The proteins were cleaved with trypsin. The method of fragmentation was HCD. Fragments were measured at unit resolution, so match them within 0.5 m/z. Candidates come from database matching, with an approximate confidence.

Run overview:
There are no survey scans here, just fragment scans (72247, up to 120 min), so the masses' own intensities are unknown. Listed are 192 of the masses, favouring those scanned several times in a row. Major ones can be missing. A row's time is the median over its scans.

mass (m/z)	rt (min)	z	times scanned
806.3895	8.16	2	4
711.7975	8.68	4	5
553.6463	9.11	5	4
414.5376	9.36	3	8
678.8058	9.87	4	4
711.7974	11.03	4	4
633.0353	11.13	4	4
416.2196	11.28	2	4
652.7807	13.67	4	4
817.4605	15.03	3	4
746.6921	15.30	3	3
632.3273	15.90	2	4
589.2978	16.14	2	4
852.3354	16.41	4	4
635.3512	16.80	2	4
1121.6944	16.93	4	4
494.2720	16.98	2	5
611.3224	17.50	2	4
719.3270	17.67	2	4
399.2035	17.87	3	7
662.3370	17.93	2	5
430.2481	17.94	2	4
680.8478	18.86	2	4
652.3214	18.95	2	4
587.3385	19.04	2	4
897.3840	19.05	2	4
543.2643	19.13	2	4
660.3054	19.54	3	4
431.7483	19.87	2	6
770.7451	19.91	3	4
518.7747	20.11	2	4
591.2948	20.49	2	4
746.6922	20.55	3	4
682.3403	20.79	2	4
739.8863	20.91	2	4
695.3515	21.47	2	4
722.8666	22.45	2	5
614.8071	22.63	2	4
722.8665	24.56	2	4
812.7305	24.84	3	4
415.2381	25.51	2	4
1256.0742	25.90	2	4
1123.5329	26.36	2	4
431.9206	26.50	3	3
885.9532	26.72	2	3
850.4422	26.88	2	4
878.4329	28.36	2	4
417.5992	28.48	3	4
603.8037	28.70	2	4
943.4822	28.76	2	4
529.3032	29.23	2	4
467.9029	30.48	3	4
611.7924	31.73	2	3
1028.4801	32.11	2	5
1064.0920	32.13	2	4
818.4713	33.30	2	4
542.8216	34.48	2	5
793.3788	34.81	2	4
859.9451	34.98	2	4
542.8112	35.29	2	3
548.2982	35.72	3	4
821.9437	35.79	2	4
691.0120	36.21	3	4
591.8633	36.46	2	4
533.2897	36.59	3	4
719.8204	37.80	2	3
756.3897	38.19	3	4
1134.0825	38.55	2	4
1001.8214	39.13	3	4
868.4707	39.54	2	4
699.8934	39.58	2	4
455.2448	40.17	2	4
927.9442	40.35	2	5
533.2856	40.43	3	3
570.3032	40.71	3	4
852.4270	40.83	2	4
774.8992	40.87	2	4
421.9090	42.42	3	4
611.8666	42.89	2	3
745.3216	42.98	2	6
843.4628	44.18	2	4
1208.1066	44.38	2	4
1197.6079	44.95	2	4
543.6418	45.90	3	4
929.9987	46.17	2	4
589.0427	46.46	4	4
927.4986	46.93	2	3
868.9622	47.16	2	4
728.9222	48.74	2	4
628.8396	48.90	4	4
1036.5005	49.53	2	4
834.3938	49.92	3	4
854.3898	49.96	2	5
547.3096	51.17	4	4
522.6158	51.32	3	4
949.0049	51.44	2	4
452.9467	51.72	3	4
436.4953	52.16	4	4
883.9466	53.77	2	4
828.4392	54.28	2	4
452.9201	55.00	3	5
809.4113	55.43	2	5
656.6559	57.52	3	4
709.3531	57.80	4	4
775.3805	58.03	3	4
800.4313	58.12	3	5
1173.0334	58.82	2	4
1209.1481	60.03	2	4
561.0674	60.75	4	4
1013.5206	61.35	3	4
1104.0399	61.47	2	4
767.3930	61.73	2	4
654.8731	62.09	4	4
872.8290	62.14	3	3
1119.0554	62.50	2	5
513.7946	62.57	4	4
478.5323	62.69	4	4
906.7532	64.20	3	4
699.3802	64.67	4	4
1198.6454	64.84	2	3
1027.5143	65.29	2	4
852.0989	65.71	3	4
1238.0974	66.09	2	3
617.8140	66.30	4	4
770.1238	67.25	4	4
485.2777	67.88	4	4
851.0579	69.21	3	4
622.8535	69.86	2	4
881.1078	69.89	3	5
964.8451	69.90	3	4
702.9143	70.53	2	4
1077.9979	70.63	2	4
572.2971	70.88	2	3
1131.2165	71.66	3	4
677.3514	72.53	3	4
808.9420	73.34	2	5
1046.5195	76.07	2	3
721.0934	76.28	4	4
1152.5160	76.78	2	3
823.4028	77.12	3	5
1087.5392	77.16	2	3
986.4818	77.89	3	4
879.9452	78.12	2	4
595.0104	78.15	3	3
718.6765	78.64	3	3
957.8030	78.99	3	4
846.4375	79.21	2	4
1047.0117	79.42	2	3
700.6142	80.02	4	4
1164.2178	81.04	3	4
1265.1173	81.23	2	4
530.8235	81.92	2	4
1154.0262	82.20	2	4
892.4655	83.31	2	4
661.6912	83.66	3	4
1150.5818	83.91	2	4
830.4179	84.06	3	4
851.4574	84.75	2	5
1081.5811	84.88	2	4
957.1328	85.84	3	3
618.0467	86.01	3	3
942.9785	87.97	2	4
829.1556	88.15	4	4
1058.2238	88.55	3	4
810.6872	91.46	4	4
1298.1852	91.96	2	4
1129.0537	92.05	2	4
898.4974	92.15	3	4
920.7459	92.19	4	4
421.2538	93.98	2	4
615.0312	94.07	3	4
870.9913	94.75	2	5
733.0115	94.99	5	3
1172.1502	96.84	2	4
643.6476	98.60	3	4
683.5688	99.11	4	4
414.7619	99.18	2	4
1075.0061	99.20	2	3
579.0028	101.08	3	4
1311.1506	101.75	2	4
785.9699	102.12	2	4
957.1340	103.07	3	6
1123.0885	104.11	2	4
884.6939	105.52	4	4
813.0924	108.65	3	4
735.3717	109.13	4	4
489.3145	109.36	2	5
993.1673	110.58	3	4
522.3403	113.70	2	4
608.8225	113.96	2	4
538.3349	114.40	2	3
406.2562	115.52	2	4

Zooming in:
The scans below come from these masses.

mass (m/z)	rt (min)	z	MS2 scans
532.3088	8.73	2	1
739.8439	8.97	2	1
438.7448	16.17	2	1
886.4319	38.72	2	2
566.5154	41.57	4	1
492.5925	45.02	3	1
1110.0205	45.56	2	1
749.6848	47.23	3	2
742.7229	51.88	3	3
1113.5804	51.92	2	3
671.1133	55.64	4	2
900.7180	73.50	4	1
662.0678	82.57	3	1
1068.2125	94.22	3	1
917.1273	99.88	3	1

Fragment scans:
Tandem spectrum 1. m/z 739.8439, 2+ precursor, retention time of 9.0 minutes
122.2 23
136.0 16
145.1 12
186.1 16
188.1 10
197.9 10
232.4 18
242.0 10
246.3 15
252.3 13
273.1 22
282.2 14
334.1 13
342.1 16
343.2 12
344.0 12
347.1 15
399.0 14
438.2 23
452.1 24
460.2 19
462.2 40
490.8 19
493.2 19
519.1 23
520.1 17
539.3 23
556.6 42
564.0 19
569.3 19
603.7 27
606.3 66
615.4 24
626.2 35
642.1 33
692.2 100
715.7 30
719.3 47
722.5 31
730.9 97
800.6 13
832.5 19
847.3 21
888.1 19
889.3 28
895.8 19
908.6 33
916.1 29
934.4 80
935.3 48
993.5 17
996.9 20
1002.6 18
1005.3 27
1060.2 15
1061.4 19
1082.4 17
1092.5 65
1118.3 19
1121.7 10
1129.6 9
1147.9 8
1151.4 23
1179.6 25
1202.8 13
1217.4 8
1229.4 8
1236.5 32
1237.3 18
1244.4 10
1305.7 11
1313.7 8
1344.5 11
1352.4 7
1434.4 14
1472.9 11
Candidate: QNGSSASQISSAEGR [99%]
Marked peaks: y5 = 519.1; y6 = 606.3; y7 = 719.3; y8 = 847.3; y9 = 934.4; y10 = 1005.3; y11 = 1092.5; y12 = 1179.6; y13 = 1236.5; b13-H2O = 1229.4; parent-H2O++ = 730.9; y9 isotope = 935.3

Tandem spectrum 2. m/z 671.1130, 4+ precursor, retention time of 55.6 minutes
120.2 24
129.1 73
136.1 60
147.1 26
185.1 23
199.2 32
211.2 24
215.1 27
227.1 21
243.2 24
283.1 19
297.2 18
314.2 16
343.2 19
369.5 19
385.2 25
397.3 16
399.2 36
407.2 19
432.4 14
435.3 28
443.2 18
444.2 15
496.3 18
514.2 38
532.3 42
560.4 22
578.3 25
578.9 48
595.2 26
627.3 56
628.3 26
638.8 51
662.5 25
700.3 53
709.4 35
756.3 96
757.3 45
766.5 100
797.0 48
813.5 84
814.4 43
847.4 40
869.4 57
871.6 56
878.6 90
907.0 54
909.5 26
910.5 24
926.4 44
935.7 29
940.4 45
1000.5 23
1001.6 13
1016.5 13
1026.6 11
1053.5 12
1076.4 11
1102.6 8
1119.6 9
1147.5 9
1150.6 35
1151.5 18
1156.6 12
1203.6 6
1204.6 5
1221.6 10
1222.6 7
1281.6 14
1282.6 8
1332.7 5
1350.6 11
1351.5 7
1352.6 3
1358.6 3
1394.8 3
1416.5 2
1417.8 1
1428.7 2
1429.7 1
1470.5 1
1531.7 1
Candidate: AANKFPAIIYGGKEAPLAIELDHDK [99%]
Marked peaks: y1 = 147.1; y3 = 399.2; y4 = 514.2; y5 = 627.3; y5++ = 314.2; y6 = 756.3; y7 = 869.4; y7++ = 435.3; y8 = 940.4; y9 = 1053.5; y10 = 1150.6; y11 = 1221.6; y12 = 1350.6; y15++ = 797.0; y16++ = 878.6; y23+++ = 847.4; b4 = 385.2; b5 = 532.3; b7 = 700.3; b8 = 813.5; b8++ = 407.2; b9 = 926.4; b15 = 1531.7; b15++ = 766.5; b17++ = 871.6; b18++ = 907.0; y1-H2O = 129.1; y12-H2O = 1332.7; b9-NH3 = 909.5; immonium Y = 136.1; y5 isotope = 628.3; y6 isotope = 757.3; b8 isotope = 814.4; y10 isotope = 1151.5; y11 isotope = 1222.6; y12 isotope = 1351.5

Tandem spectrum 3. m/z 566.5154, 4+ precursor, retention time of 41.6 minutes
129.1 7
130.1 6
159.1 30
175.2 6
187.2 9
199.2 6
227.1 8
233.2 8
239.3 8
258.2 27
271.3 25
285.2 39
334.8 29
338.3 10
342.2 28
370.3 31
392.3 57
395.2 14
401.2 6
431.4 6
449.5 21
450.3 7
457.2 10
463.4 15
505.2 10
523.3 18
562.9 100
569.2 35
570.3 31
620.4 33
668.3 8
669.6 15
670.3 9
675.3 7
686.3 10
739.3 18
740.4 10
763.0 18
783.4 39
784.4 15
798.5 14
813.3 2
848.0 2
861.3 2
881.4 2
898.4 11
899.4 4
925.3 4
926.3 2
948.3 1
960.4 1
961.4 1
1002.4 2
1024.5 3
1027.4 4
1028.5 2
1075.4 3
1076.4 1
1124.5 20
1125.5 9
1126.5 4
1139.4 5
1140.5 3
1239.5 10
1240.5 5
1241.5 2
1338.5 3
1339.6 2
Candidate: no confident match

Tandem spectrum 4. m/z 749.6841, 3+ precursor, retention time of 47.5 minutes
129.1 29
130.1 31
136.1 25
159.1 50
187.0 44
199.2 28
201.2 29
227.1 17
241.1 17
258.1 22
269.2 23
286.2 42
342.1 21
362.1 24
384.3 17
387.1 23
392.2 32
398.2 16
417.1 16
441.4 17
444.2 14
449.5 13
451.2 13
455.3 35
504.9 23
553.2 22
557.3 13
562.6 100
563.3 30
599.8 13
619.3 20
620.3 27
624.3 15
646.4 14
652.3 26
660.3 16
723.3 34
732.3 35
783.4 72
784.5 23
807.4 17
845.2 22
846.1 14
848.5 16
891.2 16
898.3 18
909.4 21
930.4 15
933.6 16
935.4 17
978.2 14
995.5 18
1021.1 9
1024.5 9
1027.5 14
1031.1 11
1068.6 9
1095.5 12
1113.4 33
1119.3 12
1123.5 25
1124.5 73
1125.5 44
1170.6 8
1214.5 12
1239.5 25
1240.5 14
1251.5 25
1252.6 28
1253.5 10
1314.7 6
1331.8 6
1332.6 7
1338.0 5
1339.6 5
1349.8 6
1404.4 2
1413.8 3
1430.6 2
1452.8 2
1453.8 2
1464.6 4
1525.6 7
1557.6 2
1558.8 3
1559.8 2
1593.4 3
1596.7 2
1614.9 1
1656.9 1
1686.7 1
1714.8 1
Candidate: HMFHVAWVDPEDPYK(fo)GYK [80%]
Marked peaks: y6 = 783.4; y6++ = 392.2; y7 = 898.3; y8 = 1027.5; y9 = 1124.5; y10 = 1239.5; y10++ = 620.3; y16+++ = 660.3; b2 = 269.2; b4 = 553.2; b5 = 652.3; b6 = 723.3; b6++ = 362.1; b7 = 909.4; b7++ = 455.3; b8++ = 504.9; b9 = 1123.5; b12 = 1464.6; y1-H2O = 129.1; y1-NH3 = 130.1; b3-H2O = 398.2; a2 = 241.1; a5 = 624.3; b9++ or y9++ = 562.6; immonium Y = 136.1; immonium W = 159.1; y6 isotope = 784.5; y9 isotope = 1125.5; y10 isotope = 1240.5

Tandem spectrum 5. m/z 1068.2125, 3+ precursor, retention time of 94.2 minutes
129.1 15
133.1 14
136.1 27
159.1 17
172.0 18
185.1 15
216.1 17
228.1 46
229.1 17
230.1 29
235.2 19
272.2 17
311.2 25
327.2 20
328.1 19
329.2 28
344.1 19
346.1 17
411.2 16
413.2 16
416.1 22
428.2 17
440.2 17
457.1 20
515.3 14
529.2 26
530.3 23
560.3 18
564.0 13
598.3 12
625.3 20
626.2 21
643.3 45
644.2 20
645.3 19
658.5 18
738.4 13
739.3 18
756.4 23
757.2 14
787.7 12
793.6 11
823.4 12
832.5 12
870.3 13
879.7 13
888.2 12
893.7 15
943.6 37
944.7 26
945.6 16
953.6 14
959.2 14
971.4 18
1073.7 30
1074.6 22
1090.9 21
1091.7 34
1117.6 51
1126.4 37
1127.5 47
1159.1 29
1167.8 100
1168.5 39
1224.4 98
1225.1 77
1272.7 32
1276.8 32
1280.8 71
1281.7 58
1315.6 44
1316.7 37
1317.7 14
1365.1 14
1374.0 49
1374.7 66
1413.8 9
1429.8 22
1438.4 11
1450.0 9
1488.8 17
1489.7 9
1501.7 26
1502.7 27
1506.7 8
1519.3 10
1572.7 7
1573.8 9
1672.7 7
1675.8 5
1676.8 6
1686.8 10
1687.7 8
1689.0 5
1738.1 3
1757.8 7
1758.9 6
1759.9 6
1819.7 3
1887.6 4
Candidate: unknown

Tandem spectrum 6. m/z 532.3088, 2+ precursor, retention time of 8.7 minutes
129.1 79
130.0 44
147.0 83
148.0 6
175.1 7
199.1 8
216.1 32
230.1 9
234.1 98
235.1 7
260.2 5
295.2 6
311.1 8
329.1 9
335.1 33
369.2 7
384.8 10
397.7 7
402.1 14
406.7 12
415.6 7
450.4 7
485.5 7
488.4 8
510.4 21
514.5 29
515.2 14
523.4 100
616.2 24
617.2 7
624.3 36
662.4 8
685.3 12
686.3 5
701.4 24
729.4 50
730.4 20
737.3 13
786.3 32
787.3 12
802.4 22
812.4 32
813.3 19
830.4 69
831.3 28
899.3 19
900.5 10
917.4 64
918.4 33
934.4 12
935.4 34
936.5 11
Candidate: SGTRITLTSK [99%]
Marked peaks: y1 = 147.0; y2 = 234.1; y3 = 335.1; y6 = 662.4; b4 = 402.1; b5 = 515.2; b6 = 616.2; b7 = 729.4; b8 = 830.4; b8++ = 415.6; b9 = 917.4; y1-H2O = 129.1; b8-H2O = 812.4; b9-H2O = 899.3; a8 = 802.4; parent-H2O++ = 523.4; b6 isotope = 617.2; b7 isotope = 730.4; b8-H2O isotope = 813.3; b8 isotope = 831.3; b9 isotope = 918.4

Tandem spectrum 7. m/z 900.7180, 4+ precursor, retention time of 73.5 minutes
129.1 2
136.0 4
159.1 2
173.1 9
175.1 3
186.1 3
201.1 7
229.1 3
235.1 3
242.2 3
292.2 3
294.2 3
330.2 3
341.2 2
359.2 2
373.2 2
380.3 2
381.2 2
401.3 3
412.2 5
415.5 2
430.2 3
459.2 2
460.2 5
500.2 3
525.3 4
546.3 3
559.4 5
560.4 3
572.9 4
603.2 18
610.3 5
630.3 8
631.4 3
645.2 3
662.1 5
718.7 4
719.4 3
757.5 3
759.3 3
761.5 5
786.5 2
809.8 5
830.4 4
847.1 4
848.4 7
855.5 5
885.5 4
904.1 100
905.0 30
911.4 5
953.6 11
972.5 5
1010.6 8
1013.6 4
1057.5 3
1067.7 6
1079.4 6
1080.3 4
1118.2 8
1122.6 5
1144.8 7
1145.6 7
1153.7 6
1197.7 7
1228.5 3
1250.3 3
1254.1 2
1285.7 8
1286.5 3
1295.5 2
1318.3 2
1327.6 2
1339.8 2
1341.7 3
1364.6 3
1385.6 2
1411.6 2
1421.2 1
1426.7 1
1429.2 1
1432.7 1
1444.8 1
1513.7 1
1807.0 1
Candidate: TVGTALSSSGMTSIATNNVPPVSSAAPKPTSWAAIAR with an M+1 precursor [80%]
Marked peaks: y1 = 175.1; y9 = 972.5; y11 = 1197.7; y13 = 1339.8; y14 = 1426.7; y15 = 1513.7; y17++ = 855.5; y18 = 1807.0; y18++ = 904.1; y18+++ = 603.2; y19++ = 953.6; y20++ = 1010.6; y21++ = 1067.7; y22++ = 1118.2; y23++ = 1153.7; b2 = 201.1; b7 = 630.3; b15 = 1364.6; b27++ = 1250.3; b6-H2O = 525.3; a2 = 173.1; immonium W = 159.1; b7 isotope = 631.4

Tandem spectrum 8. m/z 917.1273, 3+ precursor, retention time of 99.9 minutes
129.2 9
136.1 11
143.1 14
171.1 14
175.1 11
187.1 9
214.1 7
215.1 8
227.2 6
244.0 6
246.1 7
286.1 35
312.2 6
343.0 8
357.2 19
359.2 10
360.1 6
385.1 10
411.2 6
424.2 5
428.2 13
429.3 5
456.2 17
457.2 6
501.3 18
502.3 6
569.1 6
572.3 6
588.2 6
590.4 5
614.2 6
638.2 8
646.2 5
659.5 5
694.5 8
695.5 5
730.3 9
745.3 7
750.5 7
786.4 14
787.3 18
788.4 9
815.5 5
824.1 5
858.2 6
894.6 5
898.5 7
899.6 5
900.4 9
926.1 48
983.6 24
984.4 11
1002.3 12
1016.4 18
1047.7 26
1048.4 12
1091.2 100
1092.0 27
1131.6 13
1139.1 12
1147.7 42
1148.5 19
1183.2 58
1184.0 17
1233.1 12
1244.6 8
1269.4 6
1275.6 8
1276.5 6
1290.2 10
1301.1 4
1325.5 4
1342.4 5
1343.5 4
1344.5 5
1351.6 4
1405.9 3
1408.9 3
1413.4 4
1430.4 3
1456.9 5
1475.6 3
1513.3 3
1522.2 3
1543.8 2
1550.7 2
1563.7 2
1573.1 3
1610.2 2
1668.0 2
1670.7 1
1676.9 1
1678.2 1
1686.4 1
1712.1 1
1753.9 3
Candidate: GLDVAISQN(deam)GFFRLVDSNGSVFYSR [90%]
Marked peaks: y1 = 175.1; y4 = 572.3; y7 = 815.5; y9 = 1016.4; y10 = 1131.6; y13++ = 750.5; y14++ = 824.1; y16++ = 926.1; y17++ = 983.6; y18++ = 1047.7; y19++ = 1091.2; y20++ = 1147.7; y21++ = 1183.2; y22++ = 1233.1; y23++ = 1290.2; b2 = 171.1; b3 = 286.1; b4 = 385.1; b5 = 456.2; b23++ = 1244.6; b7-H2O = 638.2; a2 = 143.1; a4 = 357.2; a5 = 428.2; immonium Y = 136.1; b5 isotope = 457.2

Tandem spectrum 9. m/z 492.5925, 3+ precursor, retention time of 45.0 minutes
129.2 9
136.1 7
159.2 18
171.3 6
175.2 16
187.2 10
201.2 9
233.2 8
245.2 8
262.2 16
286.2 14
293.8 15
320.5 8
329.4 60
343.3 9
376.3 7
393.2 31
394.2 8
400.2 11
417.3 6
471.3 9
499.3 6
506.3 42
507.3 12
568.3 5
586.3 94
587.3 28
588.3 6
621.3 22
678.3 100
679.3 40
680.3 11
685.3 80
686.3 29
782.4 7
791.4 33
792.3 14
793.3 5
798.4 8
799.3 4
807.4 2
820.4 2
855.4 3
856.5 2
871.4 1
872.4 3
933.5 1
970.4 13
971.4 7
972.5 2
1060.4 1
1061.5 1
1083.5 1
Candidate: SVRQDVLGDLMSR [99%]
Marked peaks: y1 = 175.2; y2 = 262.2; y3 = 393.2; y4 = 506.3; y5 = 621.3; y6 = 678.3; y7 = 791.4; b2 = 187.2; b3 = 343.3; b4 = 471.3; b5 = 586.3; b5++ = 293.8; b6 = 685.3; b7 = 798.4; b7++ = 400.2; b8 = 855.4; b9 = 970.4; y2-NH3 = 245.2; y3-NH3 = 376.3; y8-H2O = 872.4; b5-H2O = 568.3; a2 = 159.2; y3 isotope = 394.2; y4 isotope = 507.3; b5 isotope = 587.3; y6 isotope = 679.3; b6 isotope = 686.3; y7 isotope = 792.3; b7 isotope = 799.3; b8 isotope = 856.5; b9 isotope = 971.4

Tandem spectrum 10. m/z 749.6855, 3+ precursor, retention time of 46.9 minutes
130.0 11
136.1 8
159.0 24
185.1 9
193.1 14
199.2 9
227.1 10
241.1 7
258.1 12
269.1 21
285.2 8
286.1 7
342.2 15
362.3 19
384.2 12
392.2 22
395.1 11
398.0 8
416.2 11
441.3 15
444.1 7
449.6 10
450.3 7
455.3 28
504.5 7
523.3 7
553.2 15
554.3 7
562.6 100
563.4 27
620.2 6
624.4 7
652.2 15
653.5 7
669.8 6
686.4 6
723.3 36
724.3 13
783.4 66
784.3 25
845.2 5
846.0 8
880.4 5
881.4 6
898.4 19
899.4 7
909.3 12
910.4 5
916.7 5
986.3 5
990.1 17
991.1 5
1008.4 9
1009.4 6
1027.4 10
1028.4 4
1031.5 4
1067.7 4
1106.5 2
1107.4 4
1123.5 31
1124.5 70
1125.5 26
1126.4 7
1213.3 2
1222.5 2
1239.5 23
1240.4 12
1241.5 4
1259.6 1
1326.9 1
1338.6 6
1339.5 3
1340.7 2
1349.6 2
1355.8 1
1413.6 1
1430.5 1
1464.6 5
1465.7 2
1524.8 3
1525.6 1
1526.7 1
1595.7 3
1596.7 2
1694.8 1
Candidate: HMFHVAWVDPEDPYK(fo)GYK [60%]
Marked peaks: y4 = 523.3; y5 = 686.4; y6 = 783.4; y6++ = 392.2; y7 = 898.4; y7++ = 449.6; y8 = 1027.4; y9 = 1124.5; y10 = 1239.5; y10++ = 620.2; y11 = 1338.6; y11++ = 669.8; y12 = 1524.8; y13 = 1595.7; y14 = 1694.8; y16++ = 990.1; b2 = 269.1; b3 = 416.2; b4 = 553.2; b5 = 652.2; b6 = 723.3; b6++ = 362.3; b7 = 909.3; b7++ = 455.3; b8 = 1008.4; b9 = 1123.5; b11 = 1349.6; b12 = 1464.6; y1-NH3 = 130.0; y7-H2O = 880.4; y9-H2O = 1106.5; y9-NH3 = 1107.4; b3-H2O = 398.0; a2 = 241.1; a5 = 624.4; y9++ or b9++ = 562.6; immonium Y = 136.1; immonium W = 159.0; b4 isotope = 554.3; b6 isotope = 724.3; y6 isotope = 784.3; y7 isotope = 899.4; b7 isotope = 910.4; y8 isotope = 1028.4; y9 isotope = 1125.5; y10 isotope = 1240.4; y11 isotope = 1339.5; b12 isotope = 1465.7; y12 isotope = 1525.6; y13 isotope = 1596.7

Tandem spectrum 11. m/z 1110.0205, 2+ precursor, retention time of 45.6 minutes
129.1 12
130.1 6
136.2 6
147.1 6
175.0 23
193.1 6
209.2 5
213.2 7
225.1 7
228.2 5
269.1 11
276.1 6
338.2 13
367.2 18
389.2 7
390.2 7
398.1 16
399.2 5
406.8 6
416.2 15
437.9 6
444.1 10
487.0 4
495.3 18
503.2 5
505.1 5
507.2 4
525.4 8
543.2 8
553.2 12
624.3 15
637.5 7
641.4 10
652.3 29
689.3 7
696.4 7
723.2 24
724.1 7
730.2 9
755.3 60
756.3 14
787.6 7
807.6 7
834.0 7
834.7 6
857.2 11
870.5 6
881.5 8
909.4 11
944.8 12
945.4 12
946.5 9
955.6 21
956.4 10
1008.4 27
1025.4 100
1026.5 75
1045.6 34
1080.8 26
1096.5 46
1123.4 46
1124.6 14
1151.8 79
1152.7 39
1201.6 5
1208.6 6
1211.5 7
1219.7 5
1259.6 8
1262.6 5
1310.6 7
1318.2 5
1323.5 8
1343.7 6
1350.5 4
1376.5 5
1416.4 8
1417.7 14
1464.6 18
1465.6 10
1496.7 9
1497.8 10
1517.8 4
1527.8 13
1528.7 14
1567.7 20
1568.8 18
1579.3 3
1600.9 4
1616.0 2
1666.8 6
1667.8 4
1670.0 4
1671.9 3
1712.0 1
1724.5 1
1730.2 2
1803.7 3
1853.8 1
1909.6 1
Candidate: HMFHVAWVDPEDPYKGYK [99%]
Marked peaks: y1 = 147.1; y3 = 367.2; y4 = 495.3; y6 = 755.3; y7 = 870.5; y9 = 1096.5; y10 = 1211.5; y11 = 1310.6; y12 = 1496.7; y13 = 1567.7; y14 = 1666.8; y14++ = 834.0; b2 = 269.1; b3 = 416.2; b4 = 553.2; b5 = 652.3; b6 = 723.2; b7 = 909.4; b8 = 1008.4; b9 = 1123.4; b12 = 1464.6; b16++ = 955.6; y1-H2O = 129.1; b3-H2O = 398.1; a5 = 624.3; a7 = 881.5; immonium Y = 136.2; b3-H2O isotope = 399.2; b6 isotope = 724.1; y6 isotope = 756.3; b9 isotope = 1124.6; b12 isotope = 1465.6; y12 isotope = 1497.8; y13 isotope = 1568.8; y14 isotope = 1667.8

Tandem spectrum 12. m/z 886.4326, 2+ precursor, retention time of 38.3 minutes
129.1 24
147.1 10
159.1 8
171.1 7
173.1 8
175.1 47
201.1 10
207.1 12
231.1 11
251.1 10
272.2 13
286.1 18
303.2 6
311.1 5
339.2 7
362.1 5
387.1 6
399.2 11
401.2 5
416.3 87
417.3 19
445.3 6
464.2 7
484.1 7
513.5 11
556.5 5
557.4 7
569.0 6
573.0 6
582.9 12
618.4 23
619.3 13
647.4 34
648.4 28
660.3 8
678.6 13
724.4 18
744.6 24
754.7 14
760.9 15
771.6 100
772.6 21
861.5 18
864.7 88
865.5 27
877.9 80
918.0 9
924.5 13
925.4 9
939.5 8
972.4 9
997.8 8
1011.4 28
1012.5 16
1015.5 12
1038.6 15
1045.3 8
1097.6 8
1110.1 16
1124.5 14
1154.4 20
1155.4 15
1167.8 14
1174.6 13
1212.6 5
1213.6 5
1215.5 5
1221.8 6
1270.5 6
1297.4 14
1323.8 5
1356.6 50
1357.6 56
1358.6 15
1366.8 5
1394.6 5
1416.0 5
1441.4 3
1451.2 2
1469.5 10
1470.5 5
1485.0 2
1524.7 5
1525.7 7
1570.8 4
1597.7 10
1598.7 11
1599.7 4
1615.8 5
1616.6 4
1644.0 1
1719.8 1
Candidate: TEGGFRLYTESDLQR [99%]
Marked peaks: y1 = 175.1; y2 = 303.2; y3 = 416.3; y5 = 618.4; y8 = 1011.4; y9 = 1124.5; y13++ = 771.6; b2 = 231.1; b8 = 924.5; b10 = 1154.4; b12 = 1356.6; b13 = 1469.5; b14 = 1597.7; y2-NH3 = 286.1; y3-NH3 = 399.2; y13-NH3 = 1524.7; a5 = 464.2; parent-H2O++ = 877.9; y3 isotope = 417.3; b8 isotope = 925.4; y8 isotope = 1012.5; b10 isotope = 1155.4; b13 isotope = 1470.5; b14 isotope = 1598.7

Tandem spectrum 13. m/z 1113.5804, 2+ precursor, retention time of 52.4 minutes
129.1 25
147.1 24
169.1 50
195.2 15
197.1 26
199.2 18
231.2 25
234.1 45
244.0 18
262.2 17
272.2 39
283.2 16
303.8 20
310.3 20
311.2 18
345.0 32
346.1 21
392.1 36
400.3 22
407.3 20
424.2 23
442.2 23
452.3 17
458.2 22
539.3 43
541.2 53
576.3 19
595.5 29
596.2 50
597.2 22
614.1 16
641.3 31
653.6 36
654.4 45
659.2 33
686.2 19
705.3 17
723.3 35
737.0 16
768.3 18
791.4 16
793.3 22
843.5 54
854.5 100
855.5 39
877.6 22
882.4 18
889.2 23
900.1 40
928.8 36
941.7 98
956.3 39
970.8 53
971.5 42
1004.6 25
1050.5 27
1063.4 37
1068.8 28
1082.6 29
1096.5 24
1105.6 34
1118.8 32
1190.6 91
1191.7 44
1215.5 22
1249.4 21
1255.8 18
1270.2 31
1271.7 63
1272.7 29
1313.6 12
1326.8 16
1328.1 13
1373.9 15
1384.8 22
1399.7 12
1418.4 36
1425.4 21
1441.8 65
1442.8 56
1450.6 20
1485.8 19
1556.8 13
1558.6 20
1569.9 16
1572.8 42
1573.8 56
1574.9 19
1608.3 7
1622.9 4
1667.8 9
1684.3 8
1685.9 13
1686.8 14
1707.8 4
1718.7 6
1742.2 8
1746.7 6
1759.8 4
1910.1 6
Candidate: TENPVIMGLSSQN(deam)GQLRGPVK [80%]
Marked peaks: y1 = 147.1; y4 = 400.3; y8 = 854.5; y12 = 1271.7; y13 = 1384.8; y14 = 1441.8; y15 = 1572.8; y16 = 1685.9; y16++ = 843.5; y18++ = 941.7; y20++ = 1063.4; b2 = 231.2; b3 = 345.0; b4 = 442.2; b5 = 541.2; b6 = 654.4; y1-H2O = 129.1; y5-NH3 = 539.3; y16-H2O = 1667.8; b4-H2O = 424.2; b7-NH3 = 768.3; y8 isotope = 855.5; y12 isotope = 1272.7; y14 isotope = 1442.8; y16 isotope = 1686.8

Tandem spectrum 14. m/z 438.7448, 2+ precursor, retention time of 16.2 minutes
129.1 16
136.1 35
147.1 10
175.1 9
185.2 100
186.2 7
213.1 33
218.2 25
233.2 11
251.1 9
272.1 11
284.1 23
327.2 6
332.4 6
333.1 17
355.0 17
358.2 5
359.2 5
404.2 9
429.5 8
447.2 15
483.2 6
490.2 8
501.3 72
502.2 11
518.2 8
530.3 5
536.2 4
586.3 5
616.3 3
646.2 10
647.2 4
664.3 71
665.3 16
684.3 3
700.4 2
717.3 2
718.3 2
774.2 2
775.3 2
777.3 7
Candidate: VIYPADAK [99%]
Marked peaks: y1 = 147.1; y2 = 218.2; y3 = 333.1; y4 = 404.2; y5 = 501.3; y5++ = 251.1; y6 = 664.3; y7 = 777.3; b2 = 213.1; y1-H2O = 129.1; y5-H2O = 483.2; y6-H2O = 646.2; b3-H2O = 358.2; a2 = 185.2; immonium Y = 136.1; y5 isotope = 502.2; y6 isotope = 665.3

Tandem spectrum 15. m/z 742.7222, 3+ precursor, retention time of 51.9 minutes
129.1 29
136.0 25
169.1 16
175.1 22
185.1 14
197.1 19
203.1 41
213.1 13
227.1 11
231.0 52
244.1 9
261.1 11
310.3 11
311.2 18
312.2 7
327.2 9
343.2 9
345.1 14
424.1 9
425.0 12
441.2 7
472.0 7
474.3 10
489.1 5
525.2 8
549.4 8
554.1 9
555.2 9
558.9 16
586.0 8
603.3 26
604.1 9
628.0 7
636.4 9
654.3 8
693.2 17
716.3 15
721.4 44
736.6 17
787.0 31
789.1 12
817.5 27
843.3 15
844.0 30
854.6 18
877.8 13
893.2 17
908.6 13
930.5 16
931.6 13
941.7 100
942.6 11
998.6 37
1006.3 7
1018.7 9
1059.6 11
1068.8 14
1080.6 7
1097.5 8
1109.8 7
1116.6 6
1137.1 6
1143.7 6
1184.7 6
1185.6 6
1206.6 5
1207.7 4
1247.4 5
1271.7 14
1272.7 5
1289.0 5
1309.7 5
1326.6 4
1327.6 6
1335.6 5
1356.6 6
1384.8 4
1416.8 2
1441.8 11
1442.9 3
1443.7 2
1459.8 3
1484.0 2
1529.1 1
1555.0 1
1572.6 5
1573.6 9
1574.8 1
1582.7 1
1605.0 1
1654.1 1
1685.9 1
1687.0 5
Candidate: TENPVIMGLSSQN(deam)GQLRGPVK [90%] or TENPVIMGLSSQ(deam)NGQLRGPVK [5%]
The fragments leave the site open.
Marked peaks (best match): y3 = 343.2; y8 = 854.6; y10 = 1097.5; y10++ = 549.4; y11 = 1184.7; y12 = 1271.7; y13 = 1384.8; y13++ = 693.2; y14 = 1441.8; y14++ = 721.4; y15++ = 787.0; y15+++ = 525.2; y16 = 1685.9; y16++ = 843.3; y17++ = 893.2; y18++ = 941.7; y19++ = 998.6; b2 = 231.0; b3 = 345.1; b6 = 654.3; y1-H2O = 129.1; y10-NH3 = 1080.6; b2-H2O = 213.1; b3-H2O = 327.2; b4-H2O = 424.1; a2 = 203.1; b4-NH3 or y12+++ = 425.0; y12++ or b6-H2O = 636.4; y12 isotope = 1272.7; y14 isotope = 1442.9

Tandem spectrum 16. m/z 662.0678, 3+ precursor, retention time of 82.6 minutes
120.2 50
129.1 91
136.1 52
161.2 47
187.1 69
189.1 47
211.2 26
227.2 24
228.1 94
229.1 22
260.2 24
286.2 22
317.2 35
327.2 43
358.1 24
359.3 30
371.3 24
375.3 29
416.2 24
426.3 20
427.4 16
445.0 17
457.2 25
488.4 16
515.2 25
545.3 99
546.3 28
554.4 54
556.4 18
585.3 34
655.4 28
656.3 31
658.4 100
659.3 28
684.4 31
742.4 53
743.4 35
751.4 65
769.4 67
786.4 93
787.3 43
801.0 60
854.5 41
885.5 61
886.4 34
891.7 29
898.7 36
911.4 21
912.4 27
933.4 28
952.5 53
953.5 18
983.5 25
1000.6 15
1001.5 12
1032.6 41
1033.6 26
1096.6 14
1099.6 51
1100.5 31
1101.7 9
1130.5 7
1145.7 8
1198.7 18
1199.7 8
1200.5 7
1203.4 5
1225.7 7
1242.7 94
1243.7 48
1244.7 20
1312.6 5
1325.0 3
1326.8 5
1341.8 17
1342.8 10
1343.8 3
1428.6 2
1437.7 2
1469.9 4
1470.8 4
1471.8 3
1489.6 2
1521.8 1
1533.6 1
Candidate: STGAVVKVPLFVQIGEVIK [99%]
Marked peaks: y2 = 260.2; y3 = 359.3; y4 = 488.4; y5 = 545.3; y6 = 658.4; y7 = 786.4; y8 = 885.5; y9 = 1032.6; y10 = 1145.7; y11 = 1242.7; y12 = 1341.8; y13 = 1469.9; y17++ = 898.7; b2 = 189.1; b4 = 317.2; b5 = 416.2; b6 = 515.2; b8 = 742.4; b10 = 952.5; b11 = 1099.6; b12 = 1198.7; b13 = 1326.8; y1-H2O = 129.1; y11-NH3 = 1225.7; a2 = 161.2; parent-H2O+++ = 656.3; immonium F = 120.2; y5 isotope = 546.3; y6 isotope = 659.3; y7 isotope = 787.3; y8 isotope = 886.4; b10 isotope = 953.5; y9 isotope = 1033.6; b11 isotope = 1100.5; b12 isotope = 1199.7; y11 isotope = 1243.7; y12 isotope = 1342.8

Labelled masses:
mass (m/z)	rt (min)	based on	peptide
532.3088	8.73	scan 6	SGTRITLTSK
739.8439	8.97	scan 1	QNGSSASQISSAEGR
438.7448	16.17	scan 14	VIYPADAK
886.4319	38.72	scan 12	TEGGFRLYTESDLQR
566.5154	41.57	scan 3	unknown
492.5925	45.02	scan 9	SVRQDVLGDLMSR
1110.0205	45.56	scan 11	HMFHVAWVDPEDPYKGYK
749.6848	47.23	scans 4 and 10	HMFHVAWVDPEDPYK(fo)GYK (uncertain)
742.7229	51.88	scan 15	TENPVIMGLSSQN(deam)GQLRGPVK (site uncertain)
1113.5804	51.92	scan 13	TENPVIMGLSSQN(deam)GQLRGPVK (uncertain)
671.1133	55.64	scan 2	AANKFPAIIYGGKEAPLAIELDHDK
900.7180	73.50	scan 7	TVGTALSSSGMTSIATNNVPPVSSAAPKPTSWAAIAR with an M+1 precursor (uncertain)
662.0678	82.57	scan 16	STGAVVKVPLFVQIGEVIK
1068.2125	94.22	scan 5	unknown
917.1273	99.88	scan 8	GLDVAISQN(deam)GFFRLVDSNGSVFYSR